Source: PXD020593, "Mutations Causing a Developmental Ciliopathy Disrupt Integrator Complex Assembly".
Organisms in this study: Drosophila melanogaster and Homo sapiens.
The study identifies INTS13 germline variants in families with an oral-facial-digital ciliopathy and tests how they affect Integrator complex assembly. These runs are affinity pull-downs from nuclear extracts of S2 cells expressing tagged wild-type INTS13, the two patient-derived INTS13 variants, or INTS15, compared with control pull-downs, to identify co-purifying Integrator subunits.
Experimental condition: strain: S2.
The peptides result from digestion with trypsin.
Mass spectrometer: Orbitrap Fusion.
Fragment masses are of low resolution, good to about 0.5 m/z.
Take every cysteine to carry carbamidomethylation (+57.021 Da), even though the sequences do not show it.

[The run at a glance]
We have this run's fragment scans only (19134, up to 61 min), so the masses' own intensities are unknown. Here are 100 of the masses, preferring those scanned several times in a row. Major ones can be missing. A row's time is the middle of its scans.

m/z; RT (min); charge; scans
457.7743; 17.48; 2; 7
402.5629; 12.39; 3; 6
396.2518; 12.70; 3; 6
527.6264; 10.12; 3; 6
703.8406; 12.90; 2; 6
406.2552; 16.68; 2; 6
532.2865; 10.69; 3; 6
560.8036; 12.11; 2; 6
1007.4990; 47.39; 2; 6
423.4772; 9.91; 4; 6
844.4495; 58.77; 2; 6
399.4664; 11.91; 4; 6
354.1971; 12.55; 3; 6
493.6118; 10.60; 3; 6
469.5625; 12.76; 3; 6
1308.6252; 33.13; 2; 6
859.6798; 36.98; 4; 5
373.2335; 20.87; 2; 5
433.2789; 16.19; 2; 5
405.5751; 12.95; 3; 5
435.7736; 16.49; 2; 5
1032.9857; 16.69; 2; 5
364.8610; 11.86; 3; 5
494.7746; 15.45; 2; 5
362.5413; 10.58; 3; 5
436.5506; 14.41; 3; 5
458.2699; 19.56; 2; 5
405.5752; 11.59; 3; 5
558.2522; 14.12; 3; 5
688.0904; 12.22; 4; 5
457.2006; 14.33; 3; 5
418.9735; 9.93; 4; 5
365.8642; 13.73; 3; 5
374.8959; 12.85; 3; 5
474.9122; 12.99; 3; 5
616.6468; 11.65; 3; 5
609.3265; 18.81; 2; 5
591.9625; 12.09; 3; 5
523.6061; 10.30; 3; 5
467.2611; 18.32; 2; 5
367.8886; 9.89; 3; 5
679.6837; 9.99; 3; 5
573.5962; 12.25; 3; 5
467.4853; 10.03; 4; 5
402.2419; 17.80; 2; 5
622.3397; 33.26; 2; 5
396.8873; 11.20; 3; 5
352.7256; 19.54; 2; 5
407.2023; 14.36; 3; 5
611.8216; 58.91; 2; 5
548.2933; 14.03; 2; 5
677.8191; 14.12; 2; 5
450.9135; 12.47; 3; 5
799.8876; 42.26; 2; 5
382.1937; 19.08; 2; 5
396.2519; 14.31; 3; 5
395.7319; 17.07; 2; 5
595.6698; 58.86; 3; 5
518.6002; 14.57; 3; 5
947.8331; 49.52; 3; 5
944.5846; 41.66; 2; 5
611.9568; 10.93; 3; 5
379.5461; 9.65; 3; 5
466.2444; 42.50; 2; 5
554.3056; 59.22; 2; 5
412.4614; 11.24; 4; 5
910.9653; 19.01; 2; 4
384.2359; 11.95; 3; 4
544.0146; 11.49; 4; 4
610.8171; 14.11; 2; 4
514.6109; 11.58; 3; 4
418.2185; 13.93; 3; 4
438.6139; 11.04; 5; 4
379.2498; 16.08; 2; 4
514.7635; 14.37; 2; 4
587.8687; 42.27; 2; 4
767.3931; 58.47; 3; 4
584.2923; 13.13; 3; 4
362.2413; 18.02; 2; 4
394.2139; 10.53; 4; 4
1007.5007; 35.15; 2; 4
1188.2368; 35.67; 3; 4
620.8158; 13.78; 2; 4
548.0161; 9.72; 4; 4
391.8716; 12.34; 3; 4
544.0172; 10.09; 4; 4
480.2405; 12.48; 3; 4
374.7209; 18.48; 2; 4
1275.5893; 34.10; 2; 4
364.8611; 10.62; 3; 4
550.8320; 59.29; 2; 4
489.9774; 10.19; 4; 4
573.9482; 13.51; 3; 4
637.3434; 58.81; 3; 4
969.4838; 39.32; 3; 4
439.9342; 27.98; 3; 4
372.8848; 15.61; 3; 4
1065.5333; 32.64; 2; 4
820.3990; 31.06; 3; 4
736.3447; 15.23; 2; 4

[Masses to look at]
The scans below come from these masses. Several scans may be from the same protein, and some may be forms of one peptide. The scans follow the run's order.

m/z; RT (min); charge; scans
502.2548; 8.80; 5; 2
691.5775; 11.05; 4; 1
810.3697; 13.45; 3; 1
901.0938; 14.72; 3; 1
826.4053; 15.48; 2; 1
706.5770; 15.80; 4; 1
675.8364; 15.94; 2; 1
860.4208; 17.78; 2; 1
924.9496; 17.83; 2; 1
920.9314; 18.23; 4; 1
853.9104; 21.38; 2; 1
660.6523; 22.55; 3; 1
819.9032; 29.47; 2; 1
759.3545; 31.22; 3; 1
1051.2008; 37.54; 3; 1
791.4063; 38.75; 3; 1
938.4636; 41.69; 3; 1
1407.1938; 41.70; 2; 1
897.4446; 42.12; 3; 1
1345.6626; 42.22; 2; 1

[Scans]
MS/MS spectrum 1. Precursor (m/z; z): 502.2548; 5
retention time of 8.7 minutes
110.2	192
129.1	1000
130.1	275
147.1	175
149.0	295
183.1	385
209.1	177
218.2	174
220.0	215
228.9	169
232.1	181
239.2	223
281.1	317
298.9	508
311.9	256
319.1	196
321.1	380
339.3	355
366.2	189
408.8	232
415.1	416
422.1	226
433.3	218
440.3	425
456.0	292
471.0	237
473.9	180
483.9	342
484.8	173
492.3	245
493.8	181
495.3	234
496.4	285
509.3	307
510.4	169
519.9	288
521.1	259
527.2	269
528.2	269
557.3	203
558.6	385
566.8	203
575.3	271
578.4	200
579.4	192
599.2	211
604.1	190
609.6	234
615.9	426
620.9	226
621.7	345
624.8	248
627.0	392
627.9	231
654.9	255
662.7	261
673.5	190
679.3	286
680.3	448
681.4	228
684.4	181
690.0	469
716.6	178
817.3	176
Peak assignments:
imm H 110.2
y1-H2O 129.1
y1 147.1
b2-NH3 209.1
y2 218.2
y3 319.1
b3-H2O 321.1
b3 339.3
b4-H2O 422.1
b4 440.3
b14^3+ 483.9
b5-H2O 509.3
b5 527.2
b11^2+ or y5-H2O 575.3
y11^2+ 615.9
y6 680.3
y6 M+1 681.4
y19^3+ 690.0
y7 817.3
Best candidate: KPITSTGAHQQQDGQLHSHHTAK (confidence 99%)
Protein: Zinc finger protein hangover (hang, Q9VXG1)

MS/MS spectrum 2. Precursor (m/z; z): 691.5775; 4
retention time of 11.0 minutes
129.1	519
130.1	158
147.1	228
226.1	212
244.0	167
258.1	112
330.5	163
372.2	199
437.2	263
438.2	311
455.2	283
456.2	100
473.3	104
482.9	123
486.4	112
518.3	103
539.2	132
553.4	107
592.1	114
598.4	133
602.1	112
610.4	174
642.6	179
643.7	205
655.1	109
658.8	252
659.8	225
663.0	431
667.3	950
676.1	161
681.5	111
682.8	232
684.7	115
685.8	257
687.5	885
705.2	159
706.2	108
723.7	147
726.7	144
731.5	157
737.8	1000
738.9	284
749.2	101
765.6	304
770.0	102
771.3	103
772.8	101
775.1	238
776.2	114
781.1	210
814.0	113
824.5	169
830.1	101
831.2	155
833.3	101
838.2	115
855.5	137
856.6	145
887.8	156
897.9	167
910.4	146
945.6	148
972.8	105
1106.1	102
Peak assignments: none made
Best candidate: unidentified

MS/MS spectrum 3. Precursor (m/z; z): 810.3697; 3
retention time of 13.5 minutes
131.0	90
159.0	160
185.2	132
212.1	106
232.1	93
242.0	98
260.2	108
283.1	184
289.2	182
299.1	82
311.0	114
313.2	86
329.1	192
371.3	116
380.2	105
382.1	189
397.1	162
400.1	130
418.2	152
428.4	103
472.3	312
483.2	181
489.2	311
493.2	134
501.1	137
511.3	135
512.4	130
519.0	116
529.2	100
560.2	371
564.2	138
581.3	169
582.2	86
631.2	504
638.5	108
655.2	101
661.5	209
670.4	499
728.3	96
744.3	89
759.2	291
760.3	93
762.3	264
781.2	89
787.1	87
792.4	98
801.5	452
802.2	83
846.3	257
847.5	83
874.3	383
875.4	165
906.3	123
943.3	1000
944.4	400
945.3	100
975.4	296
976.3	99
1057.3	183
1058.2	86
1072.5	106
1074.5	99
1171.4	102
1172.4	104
Peak assignments:
a2 131.0
b2 159.0
y2 232.1
y3 289.2
b4-H2O 329.1
y8^2+ 380.2
b5-H2O or y4-H2O 400.1
y4 or b5 418.2
y10^2+ 472.3
y5 489.2
b6-H2O 501.1
b6 519.0
y11^2+ 529.2
y6 560.2
y7 631.2
y14^2+ 670.4
y8 759.2
y8 M+1 760.3
y16^2+ 762.3
b9 or b17^2+ 792.4
y9 846.3
b10 906.3
y10 943.3
y10 M+1 944.4
y11 1057.3
y11 M+1 1058.2
b12-H2O 1072.5
y12 1171.4
Best candidate: SASTATGTDNPSPANNPSQAAAEGGR (confidence 99%)
Protein: E3 ubiquitin-protein ligase Iruka (Iru, Q9VHI7)

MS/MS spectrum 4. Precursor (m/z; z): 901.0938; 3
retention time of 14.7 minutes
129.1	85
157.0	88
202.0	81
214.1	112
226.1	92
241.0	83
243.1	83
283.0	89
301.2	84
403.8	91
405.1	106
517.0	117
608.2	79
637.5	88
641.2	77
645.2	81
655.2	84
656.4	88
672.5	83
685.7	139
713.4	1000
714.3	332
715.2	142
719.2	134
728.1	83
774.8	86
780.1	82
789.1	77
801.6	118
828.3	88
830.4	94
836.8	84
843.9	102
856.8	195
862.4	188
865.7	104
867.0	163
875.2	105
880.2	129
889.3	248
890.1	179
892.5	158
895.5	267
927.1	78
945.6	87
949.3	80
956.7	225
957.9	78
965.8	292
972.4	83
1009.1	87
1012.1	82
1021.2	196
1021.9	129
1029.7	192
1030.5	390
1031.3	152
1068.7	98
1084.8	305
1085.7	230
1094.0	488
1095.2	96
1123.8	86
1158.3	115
Peak assignments:
a2 129.1
b2 157.0
b3 214.1
b4-H2O 283.0
b4 301.2
y12^2+ 672.5
y6 713.4
y6 M+1 714.3
y14^2+ 801.6
y7 828.3
b16^2+ 836.8
b17^2+ 880.2
y17^2+ 965.8
y18^2+ 1029.7
y9 1030.5
y9 M+1 1031.3
y19^2+ 1094.0
Best candidate: VGGSSQQQQAEEEANKSDDPVITQR (confidence 99%)
Protein: Oxidation resistance protein 1 (mtd, A0A0B4K620)

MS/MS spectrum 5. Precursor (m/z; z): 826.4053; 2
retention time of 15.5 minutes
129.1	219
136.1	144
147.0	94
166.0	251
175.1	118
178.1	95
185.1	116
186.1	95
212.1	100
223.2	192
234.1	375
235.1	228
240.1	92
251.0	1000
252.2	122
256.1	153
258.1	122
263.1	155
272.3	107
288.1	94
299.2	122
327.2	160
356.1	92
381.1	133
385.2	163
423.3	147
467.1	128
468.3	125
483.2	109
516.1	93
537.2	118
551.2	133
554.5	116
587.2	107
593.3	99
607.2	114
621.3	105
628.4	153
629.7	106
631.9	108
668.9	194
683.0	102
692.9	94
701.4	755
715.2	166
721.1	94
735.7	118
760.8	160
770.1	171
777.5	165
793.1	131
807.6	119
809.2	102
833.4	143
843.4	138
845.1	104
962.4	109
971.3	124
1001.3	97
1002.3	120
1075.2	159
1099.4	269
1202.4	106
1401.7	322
Peak assignments:
y1 175.1
a2 223.2
b2 251.0
y2 288.1
y13^2+ 701.4
y14^2+ 770.1
y8 833.4
y9 962.4
b9-H2O 1002.3
y13 1401.7
Best candidate: LHPNDIENSGSAELR (confidence 99%)
Protein: rRNA biogenesis protein RRP5 (Rrp5, Q9VC94)

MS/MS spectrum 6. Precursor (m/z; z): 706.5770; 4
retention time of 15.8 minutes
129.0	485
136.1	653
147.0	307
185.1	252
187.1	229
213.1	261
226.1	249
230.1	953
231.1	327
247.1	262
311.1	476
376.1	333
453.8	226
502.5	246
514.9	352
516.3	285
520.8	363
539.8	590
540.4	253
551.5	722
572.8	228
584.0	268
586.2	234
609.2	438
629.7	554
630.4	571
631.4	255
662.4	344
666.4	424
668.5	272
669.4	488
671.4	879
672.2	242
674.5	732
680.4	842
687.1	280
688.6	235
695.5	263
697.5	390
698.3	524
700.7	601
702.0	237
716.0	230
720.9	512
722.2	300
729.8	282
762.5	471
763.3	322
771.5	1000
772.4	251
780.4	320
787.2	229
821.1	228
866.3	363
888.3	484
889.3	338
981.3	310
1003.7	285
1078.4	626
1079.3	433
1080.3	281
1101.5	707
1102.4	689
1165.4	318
Peak assignments:
y1-H2O 129.0
imm Y 136.1
y1 147.0
y2-NH3 187.1
b9^2+ 516.3
b14^3+ 520.8
y11^2+ 539.8
b10^2+ 572.8
y6 609.2
b11^2+ 629.7
b12^2+ 680.4
b13^2+ 729.8
b14^2+ 780.4
b15-H2O^2+ 821.1
y9 866.3
y10 981.3
y11 1078.4
y11 M+1 1079.3
y12 1165.4
Best candidate: NNHHGHNGYLNTVTVSPDGSLCTSGGK (confidence 99%)
Protein: Small ribosomal subunit protein RACK1 (Rack1, O18640)

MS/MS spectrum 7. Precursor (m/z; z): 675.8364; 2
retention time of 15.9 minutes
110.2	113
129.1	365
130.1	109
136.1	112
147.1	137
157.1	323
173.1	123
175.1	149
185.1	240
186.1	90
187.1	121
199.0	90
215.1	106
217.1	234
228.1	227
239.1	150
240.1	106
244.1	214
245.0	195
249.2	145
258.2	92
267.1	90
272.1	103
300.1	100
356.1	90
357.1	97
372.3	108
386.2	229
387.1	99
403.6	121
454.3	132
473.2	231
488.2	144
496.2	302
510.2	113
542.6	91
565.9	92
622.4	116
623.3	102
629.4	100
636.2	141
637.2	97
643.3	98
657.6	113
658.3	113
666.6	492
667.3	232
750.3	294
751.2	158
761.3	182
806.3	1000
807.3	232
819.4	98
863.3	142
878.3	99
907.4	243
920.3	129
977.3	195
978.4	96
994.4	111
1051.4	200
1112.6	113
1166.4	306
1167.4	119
Peak assignments:
imm Y 136.1
a2 157.1
y1 175.1
b2 185.1
y2-NH3 215.1
a3 272.1
b3 300.1
b4 357.1
y7^2+ 403.6
y8^2+ 454.3
y4 496.2
precursor-H2O^2+ 666.6
y7 806.3
y7 M+1 807.3
y8 907.4
y9 994.4
y10 1051.4
y11 1166.4
y11 M+1 1167.4
Best candidate: LADGSTPNVYTGR (confidence 99%)
Protein: Zinc finger protein hangover (hang, Q9VXG1)

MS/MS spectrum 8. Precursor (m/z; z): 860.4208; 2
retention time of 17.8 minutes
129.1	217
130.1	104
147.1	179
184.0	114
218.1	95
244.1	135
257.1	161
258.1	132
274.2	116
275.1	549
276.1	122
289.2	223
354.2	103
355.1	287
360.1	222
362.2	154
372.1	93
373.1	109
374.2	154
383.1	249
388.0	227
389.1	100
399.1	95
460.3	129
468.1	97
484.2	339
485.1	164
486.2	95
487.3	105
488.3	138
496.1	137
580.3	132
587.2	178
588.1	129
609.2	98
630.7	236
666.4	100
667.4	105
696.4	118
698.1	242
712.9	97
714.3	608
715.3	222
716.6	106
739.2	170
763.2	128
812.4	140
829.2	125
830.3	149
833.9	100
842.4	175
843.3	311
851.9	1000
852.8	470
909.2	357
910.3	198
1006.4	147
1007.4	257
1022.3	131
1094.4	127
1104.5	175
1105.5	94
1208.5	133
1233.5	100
Peak assignments:
y1-H2O 129.1
y1 147.1
b2 218.1
b3-H2O or y2-H2O 257.1
y2 or b3 275.1
a4 360.1
y3 374.2
b4 388.0
b5 487.3
y4 488.3
y6-H2O 696.4
y6 714.3
y6 M+1 715.3
b7 763.2
y7-NH3 812.4
y7 829.2
b9 1006.4
y9 1104.5
y9 M+1 1105.5
y10 1233.5
Best candidate: GCGIVEFKDPENVQK (confidence 99%)
Protein: FI21236p1 (rump, Q9VHC7)

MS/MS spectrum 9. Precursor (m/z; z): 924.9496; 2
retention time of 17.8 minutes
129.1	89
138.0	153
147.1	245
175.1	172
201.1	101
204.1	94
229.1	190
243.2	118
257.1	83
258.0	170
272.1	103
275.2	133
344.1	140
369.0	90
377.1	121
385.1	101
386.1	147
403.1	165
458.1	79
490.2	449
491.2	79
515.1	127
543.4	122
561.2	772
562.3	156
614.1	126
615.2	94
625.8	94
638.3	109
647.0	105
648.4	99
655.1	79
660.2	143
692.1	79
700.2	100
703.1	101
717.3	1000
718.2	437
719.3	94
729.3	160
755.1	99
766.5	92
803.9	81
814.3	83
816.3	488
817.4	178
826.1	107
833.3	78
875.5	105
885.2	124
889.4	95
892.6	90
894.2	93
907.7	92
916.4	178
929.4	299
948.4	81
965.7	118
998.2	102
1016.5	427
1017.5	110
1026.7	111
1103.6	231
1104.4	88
Peak assignments:
y1 147.1
a2 201.1
b2 229.1
y2-H2O 257.1
y2 275.2
b3 344.1
y3-H2O 385.1
y3-NH3 386.1
y3 403.1
y4 490.2
y4 M+1 491.2
y5 561.2
y5 M+1 562.3
b6-H2O 614.1
y6 660.2
y7 717.3
y7 M+1 718.2
b7-NH3 729.3
y8 816.3
y8 M+1 817.4
b8 833.3
y9 929.4
y10 1016.5
y10 M+1 1017.5
y11 1103.6
y11 M+1 1104.4
Best candidate: LDDSSNNSSLVGVASQQK (confidence 99%)
Protein: Zinc finger protein hangover (hang, Q9VXG1)

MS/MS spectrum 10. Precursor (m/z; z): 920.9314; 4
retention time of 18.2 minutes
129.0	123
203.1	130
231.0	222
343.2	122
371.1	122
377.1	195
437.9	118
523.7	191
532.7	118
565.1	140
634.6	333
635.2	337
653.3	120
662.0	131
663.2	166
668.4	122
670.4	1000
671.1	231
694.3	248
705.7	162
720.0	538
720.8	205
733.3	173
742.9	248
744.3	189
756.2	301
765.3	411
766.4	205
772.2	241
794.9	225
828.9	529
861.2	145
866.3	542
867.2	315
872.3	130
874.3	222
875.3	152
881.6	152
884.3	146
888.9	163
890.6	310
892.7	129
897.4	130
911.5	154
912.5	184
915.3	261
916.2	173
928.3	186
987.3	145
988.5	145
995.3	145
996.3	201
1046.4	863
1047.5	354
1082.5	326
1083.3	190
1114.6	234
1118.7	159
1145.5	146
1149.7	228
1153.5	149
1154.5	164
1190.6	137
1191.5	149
Peak assignments:
a2 203.1
b2 231.0
y3 377.1
y5 565.1
y6 694.3
b7-H2O or b14^2+ 744.3
y7 765.3
y7 M+1 766.4
b16^2+ 828.9
y8 866.3
y8 M+1 867.2
b8-H2O 872.3
y9 995.3
y10 1082.5
y10 M+1 1083.3
b22^2+ 1149.7
y11 1153.5
Best candidate: TETEAETKVEAPAEVAKPESEATEASETAETSTEK (confidence 99%)
Protein: GM15464p (CG30122-RB, C7LAA5)

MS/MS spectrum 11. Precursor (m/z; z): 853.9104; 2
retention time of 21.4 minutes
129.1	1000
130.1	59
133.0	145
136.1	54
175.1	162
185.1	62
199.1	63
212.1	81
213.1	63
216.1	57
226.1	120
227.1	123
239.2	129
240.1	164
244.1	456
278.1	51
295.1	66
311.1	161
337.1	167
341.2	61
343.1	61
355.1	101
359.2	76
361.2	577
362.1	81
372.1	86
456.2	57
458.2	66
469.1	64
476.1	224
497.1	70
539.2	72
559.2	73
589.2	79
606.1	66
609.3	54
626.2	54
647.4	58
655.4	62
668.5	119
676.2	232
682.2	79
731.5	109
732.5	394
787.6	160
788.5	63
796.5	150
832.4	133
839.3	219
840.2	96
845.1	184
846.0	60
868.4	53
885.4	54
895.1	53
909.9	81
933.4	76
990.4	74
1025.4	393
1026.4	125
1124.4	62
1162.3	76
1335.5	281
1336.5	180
Peak assignments:
imm Y 136.1
y1 175.1
a2 216.1
b2-H2O 226.1
b2-NH3 227.1
b2 244.1
y3-H2O 343.1
b3-NH3 355.1
y3 361.2
y3 M+1 362.1
b3 372.1
y4-H2O 458.2
b4 469.1
y4 476.1
y5 589.2
y11^2+ 668.5
y6 676.2
b6 682.2
y12^2+ 732.5
y13^2+ 796.5
y7 839.3
y7 M+1 840.2
precursor-H2O^2+ 845.1
b7 868.4
y8 1025.4
y8 M+1 1026.4
y9 1124.4
y11 1335.5
y11 M+1 1336.5
Best candidate: DQKPNVWYSLN[Deamidated]GER (confidence 98%)
Protein: Eukaryotic translation initiation factor 3 subunit I (eIF3i, O02195)

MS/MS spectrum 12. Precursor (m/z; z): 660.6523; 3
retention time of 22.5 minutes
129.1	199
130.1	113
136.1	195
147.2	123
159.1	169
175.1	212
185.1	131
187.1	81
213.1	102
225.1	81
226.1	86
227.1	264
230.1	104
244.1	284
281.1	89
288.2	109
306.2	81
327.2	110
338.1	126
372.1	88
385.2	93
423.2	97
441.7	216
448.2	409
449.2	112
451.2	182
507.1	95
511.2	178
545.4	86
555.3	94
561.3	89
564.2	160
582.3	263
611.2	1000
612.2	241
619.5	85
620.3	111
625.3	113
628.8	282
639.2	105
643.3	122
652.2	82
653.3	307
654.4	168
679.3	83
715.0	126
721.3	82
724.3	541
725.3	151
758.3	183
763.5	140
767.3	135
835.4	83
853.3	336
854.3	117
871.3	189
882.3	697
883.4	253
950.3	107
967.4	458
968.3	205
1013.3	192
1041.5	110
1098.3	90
Peak assignments:
imm Y 136.1
y1 175.1
b2 244.1
y2 288.2
y4^2+ 306.2
b7^2+ 327.2
b9^2+ 441.7
y3 448.2
y3 M+1 449.2
b5 511.2
b11-H2O^2+ 555.3
b11^2+ or b6-H2O 564.2
b6 582.3
y4 611.2
y4 M+1 612.2
a7 625.3
b12^2+ 628.8
b7 653.3
b7 M+1 654.4
y5 724.3
y5 M+1 725.3
b8 767.3
y6-H2O 835.4
y6 853.3
y6 M+1 854.3
b9 882.3
b9 M+1 883.4
y7 967.4
y7 M+1 968.3
b10 1013.3
y8 1098.3
Best candidate: SRPGLAANDMNELYCLR (confidence 99%)
Protein: LIM domain-containing protein (stck, Q8INQ9)

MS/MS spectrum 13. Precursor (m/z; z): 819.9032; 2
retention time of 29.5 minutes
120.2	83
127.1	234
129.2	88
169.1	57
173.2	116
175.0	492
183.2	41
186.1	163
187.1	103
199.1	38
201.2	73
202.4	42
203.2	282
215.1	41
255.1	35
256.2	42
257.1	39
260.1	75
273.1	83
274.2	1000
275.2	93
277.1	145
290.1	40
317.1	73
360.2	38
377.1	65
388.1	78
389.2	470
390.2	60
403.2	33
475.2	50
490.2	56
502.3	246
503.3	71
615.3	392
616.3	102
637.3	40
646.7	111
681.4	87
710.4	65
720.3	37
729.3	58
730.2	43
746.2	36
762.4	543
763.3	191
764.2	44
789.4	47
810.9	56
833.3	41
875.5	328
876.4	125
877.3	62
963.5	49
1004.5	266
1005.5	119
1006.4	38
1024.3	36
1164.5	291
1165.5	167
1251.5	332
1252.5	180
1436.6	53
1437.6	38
Peak assignments:
imm F 120.2
y1 or a2 175.0
b2 203.2
y2-H2O 256.2
b3 260.1
y2 274.2
a4 360.2
b4 388.1
y3 389.2
y3 M+1 390.2
b5 475.2
y4 502.3
y4 M+1 503.3
y5 615.3
y5 M+1 616.3
y11-H2O^2+ 681.4
b7-H2O 746.2
y6 762.4
y6 M+1 763.3
b7 764.2
precursor-H2O^2+ 810.9
y7 875.5
y7 M+1 876.4
b8 877.3
y8 1004.5
y8 M+1 1005.5
b9 1024.3
y9 1164.5
y9 M+1 1165.5
y10 1251.5
y10 M+1 1252.5
Best candidate: AMGQSCELFLIDVR (confidence 99%)
Protein: Eukaryotic translation initiation factor 3 subunit I (eIF3i, O02195)

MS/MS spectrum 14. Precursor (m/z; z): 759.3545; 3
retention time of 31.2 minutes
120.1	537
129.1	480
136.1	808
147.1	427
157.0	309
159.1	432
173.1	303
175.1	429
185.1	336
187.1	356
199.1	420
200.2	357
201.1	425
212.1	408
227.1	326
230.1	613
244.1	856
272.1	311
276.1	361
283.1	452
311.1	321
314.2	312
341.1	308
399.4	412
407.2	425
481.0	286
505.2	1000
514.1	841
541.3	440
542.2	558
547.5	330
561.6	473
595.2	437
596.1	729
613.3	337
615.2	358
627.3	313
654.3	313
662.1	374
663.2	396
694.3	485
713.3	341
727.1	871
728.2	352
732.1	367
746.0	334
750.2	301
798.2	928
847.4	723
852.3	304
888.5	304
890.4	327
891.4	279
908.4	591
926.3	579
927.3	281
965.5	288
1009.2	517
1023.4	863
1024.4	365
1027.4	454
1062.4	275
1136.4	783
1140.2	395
Peak assignments:
imm Y 136.1
y1 147.1
y2 244.1
y3 407.2
b4 481.0
b9^2+ 514.1
y5 595.2
b5 596.1
b11^2+ 627.3
y6 694.3
b6 727.1
b6 M+1 728.2
b7 798.2
y8 908.4
y9 1023.4
y9 M+1 1024.4
b9 1027.4
y10 1136.4
Best candidate: HDNNDMAQTLLDDVVTSYPK (confidence 99%)
Protein: rRNA biogenesis protein RRP5 (Rrp5, Q9VC94)

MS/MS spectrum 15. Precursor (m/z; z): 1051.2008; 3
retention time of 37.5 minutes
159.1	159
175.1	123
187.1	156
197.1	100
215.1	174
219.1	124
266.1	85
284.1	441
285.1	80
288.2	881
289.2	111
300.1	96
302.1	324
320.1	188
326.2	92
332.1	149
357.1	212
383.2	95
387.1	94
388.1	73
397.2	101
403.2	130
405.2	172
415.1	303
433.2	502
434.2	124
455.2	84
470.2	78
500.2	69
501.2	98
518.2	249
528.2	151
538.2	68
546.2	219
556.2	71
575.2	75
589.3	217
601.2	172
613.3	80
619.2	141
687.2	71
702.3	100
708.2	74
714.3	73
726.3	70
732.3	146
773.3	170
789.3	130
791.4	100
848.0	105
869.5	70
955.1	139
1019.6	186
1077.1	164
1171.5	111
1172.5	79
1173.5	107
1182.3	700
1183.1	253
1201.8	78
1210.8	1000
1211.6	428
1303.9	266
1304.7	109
Peak assignments:
imm W 159.1
y1 175.1
a2 187.1
b2-H2O 197.1
b2 215.1
b3-H2O 284.1
y2 288.2
b3 302.1
y6^2+ 387.1
y3 403.2
a4 405.2
b4-H2O 415.1
b4 433.2
b4 M+1 434.2
b9^2+ 500.2
a5 518.2
y14^3+ or b5-H2O 528.2
b5 546.2
y4 589.3
y5 702.3
b6-H2O 714.3
b6 732.3
y6 773.3
b7 789.3
y14^2+ 791.4
y15^2+ 848.0
y17^2+ 955.1
y18^2+ 1019.6
y19^2+ 1077.1
y10 1171.5
y10 M+1 1172.5
y21^2+ 1182.3
y22-H2O^2+ 1201.8
y22^2+ 1210.8
y23^2+ 1303.9
Best candidate: ITSMLWGPLDETIITGHDNGNIAIWDIR (confidence 99%)
Protein: Eukaryotic translation initiation factor 3 subunit I (eIF3i, O02195)

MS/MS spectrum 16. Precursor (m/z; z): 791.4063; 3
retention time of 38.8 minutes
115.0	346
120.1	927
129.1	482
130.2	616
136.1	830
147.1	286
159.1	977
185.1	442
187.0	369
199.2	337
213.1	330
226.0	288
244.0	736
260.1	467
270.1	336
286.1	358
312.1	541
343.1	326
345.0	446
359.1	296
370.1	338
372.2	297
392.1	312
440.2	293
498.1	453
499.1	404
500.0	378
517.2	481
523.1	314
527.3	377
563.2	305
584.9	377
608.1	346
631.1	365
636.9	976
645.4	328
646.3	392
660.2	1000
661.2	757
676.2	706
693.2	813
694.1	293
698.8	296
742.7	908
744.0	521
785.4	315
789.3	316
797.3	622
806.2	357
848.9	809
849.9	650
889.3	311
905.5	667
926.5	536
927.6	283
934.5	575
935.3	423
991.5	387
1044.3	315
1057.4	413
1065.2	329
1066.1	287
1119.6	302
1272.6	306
Peak assignments:
b2 115.0
imm F 120.1
b3-H2O or y3^2+ 226.0
b3 244.0
y4 or b6 563.2
y10^2+ 636.9
y5 660.2
b7 676.2
y11^2+ 693.2
y12^2+ 742.7
precursor-H2O^3+ 785.4
b8 789.3
y6 797.3
y14^2+ 848.9
b17^2+ or y15^2+ 905.5
y7 926.5
y7 M+1 927.6
y17^2+ 991.5
y8 1057.4
y18^2+ 1065.2
y10 1272.6
Best candidate: GGEFGDLIVVISQMEHPIFQR (confidence 99%)
Protein: DnaJ homolog, isoform C (DnaJ-H, M9PD23)

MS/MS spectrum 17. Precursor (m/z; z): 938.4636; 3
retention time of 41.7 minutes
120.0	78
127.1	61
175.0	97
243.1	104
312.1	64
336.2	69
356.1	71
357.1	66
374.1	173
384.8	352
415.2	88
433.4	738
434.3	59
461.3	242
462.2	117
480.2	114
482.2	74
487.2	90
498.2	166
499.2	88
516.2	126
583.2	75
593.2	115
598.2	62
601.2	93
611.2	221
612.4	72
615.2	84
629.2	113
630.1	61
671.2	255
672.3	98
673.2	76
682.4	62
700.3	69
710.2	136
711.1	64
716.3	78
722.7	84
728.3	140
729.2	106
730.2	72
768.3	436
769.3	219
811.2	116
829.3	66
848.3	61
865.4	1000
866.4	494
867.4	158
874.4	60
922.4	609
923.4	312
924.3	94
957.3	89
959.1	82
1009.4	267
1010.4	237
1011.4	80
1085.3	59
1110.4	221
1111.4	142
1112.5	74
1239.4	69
Peak assignments:
y1 175.0
y6^2+ 336.2
y3-H2O 356.1
y3 374.1
y7^2+ 384.8
b4 or b8^2+ 415.2
y8^2+ 433.4
y4 461.3
b5-H2O 498.2
b5 516.2
a6 or b11^2+ 601.2
b6-H2O 611.2
b6 629.2
b6 M+1 630.1
y6 671.2
y6 M+1 672.3
a7 700.3
b7-H2O 710.2
b7-H2O M+1 711.1
b13^2+ 722.7
b7 728.3
y7 768.3
y7 M+1 769.3
b8-H2O 811.2
b8 829.3
y8-NH3 848.3
y8 865.4
y8 M+1 866.4
y9 922.4
y9 M+1 923.4
b9 957.3
y10 1009.4
y11 1110.4
y11 M+1 1111.4
y12 1239.4
Best candidate: EGLDTIVTQMLNQMETSGPPPLSAQR (confidence 99%)
Protein: E3 ubiquitin-protein ligase Iruka (Iru, Q9VHI7)

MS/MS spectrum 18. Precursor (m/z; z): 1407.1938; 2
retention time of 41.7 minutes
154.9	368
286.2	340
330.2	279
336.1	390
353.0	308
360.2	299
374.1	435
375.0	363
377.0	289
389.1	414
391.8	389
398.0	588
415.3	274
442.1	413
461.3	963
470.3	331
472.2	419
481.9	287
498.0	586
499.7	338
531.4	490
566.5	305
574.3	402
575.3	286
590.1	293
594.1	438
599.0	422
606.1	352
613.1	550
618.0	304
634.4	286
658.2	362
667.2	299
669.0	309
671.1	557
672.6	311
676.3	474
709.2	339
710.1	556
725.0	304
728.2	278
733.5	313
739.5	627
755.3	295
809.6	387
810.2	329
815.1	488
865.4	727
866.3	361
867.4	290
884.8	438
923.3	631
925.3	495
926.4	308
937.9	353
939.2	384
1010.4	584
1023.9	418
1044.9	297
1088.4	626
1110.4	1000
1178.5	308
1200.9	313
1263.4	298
Same neutral mass as scan 17, at another charge and at about the same time. The peaks in common include scan 17's b7, y3, y4, y6, y8 and y11.
Peak assignments:
y3 374.1
b4 415.3
y4 461.3
y5 574.3
y6 671.1
b7 728.2
y8 865.4
y8 M+1 866.3
b10 1088.4
y11 1110.4
Best candidate: EGLDTIVTQMLNQMETSGPPPLSAQR (confidence 90%)
Protein: E3 ubiquitin-protein ligase Iruka (Iru, Q9VHI7)

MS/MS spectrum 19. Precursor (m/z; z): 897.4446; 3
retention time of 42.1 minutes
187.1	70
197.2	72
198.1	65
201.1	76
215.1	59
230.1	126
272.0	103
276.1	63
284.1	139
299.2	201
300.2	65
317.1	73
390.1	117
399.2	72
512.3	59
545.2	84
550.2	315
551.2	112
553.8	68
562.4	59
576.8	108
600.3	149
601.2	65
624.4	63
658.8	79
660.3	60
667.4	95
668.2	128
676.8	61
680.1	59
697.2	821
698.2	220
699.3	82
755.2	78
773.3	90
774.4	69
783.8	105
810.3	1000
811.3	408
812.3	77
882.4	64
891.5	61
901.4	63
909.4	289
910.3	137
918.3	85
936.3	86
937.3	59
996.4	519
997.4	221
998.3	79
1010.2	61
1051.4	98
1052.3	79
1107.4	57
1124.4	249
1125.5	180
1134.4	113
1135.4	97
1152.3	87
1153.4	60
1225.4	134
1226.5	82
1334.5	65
Peak assignments:
b3 272.0
y2 276.1
y3 390.1
b5 545.2
y4 550.2
y4 M+1 551.2
b10^2+ 576.8
b11-H2O^2+ 624.4
b6 660.3
b12-H2O^2+ or b12-NH3^2+ 668.2
b12^2+ 676.8
y5-NH3 680.1
y5 697.2
y5 M+1 698.2
b7-H2O 755.2
b7 773.3
b14^2+ 783.8
y6 810.3
y6 M+1 811.3
b16-H2O^2+ 882.4
y7 909.4
y7 M+1 910.3
b8-H2O 918.3
b8 936.3
b8 M+1 937.3
y8 996.4
b9 1051.4
b9 M+1 1052.3
y9-NH3 1107.4
y9 1124.4
y9 M+1 1125.5
b10-H2O 1134.4
b10-H2O M+1 1135.4
b10 1152.3
y10 1225.4
y10 M+1 1226.5
b12-H2O 1334.5
Best candidate: LGTLCDLYDTLSITQSVIFCNTR (confidence 98%)
Protein: Eukaryotic initiation factor 4A (eIF4A, Q02748)

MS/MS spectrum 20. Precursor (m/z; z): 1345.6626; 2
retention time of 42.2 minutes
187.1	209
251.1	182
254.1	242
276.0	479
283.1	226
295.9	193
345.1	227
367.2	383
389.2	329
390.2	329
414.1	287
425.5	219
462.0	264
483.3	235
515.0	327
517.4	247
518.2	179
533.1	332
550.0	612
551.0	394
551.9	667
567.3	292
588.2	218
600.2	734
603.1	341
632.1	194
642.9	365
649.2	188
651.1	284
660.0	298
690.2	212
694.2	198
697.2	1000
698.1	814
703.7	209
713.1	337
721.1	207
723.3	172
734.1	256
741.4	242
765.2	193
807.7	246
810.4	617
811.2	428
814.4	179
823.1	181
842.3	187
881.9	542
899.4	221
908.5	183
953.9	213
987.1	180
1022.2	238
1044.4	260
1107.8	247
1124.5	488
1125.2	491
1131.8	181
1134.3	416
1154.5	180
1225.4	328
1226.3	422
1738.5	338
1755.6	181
Same neutral mass as scan 19, at another charge and at about the same time. The peaks in common include that scan's b6, y2, y3, y4, y5, y6, y9 and y10.
Peak assignments:
b3-H2O 254.1
y2 276.0
b4-H2O 367.2
y3 390.2
y4 550.0
a6 632.1
b6 660.0
y5 697.2
y12^2+ 713.1
y6 810.4
a8 908.5
y9 1124.5
b10-H2O 1134.3
y10 1225.4
Best candidate: LGTLCDLYDTLSITQSVIFCNTR (confidence 90%)
Protein: Eukaryotic initiation factor 4A (eIF4A, Q02748)

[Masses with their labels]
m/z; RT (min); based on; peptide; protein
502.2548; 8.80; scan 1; KPITSTGAHQQQDGQLHSHHTAK; hang
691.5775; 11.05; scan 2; unlabelled; -
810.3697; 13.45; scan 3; SASTATGTDNPSPANNPSQAAAEGGR; Iru
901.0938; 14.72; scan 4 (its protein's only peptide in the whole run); VGGSSQQQQAEEEANKSDDPVITQR; mtd (rests on one peptide)
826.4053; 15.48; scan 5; LHPNDIENSGSAELR; Rrp5
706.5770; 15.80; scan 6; NNHHGHNGYLNTVTVSPDGSLCTSGGK; Rack1
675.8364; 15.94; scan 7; LADGSTPNVYTGR; hang
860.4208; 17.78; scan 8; GCGIVEFKDPENVQK; rump
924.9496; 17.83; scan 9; LDDSSNNSSLVGVASQQK; hang
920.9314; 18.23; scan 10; TETEAETKVEAPAEVAKPESEATEASETAETSTEK; GM15464p (C7LAA5)
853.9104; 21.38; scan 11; DQKPNVWYSLN[Deamidated]GER; eIF3i
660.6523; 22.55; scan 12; SRPGLAANDMNELYCLR; stck
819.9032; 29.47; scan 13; AMGQSCELFLIDVR; eIF3i
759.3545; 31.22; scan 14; HDNNDMAQTLLDDVVTSYPK; Rrp5
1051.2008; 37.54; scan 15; ITSMLWGPLDETIITGHDNGNIAIWDIR; eIF3i
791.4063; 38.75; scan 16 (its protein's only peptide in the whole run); GGEFGDLIVVISQMEHPIFQR; DnaJ-H (rests on one peptide)
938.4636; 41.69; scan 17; EGLDTIVTQMLNQMETSGPPPLSAQR; Iru
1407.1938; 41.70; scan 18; EGLDTIVTQMLNQMETSGPPPLSAQR; Iru
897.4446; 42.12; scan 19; LGTLCDLYDTLSITQSVIFCNTR; eIF4A
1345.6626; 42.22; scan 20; LGTLCDLYDTLSITQSVIFCNTR; eIF4A

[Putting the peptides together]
- Scans 1, 7 and 9: 3 peptides of Zinc finger protein hangover (hang, Q9VXG1). These scans cover residues 846-858, 891-908 and 1239-1261 of its 1959 residues.
- Scans 3, 17 and 18: 2 peptides of E3 ubiquitin-protein ligase Iruka (Iru, Q9VHI7). These scans cover residues 208-233 and 329-354 of its 380 residues.
- Scans 5 and 14: 2 peptides of rRNA biogenesis protein RRP5 (Rrp5, Q9VC94). These scans cover residues 934-948 and 1334-1353 of its 1430 residues.
- Scans 11, 13 and 15: 3 peptides of Eukaryotic translation initiation factor 3 subunit I (eIF3i, O02195). These scans cover residues 31-44, 115-128 and 150-177 of its 326 residues.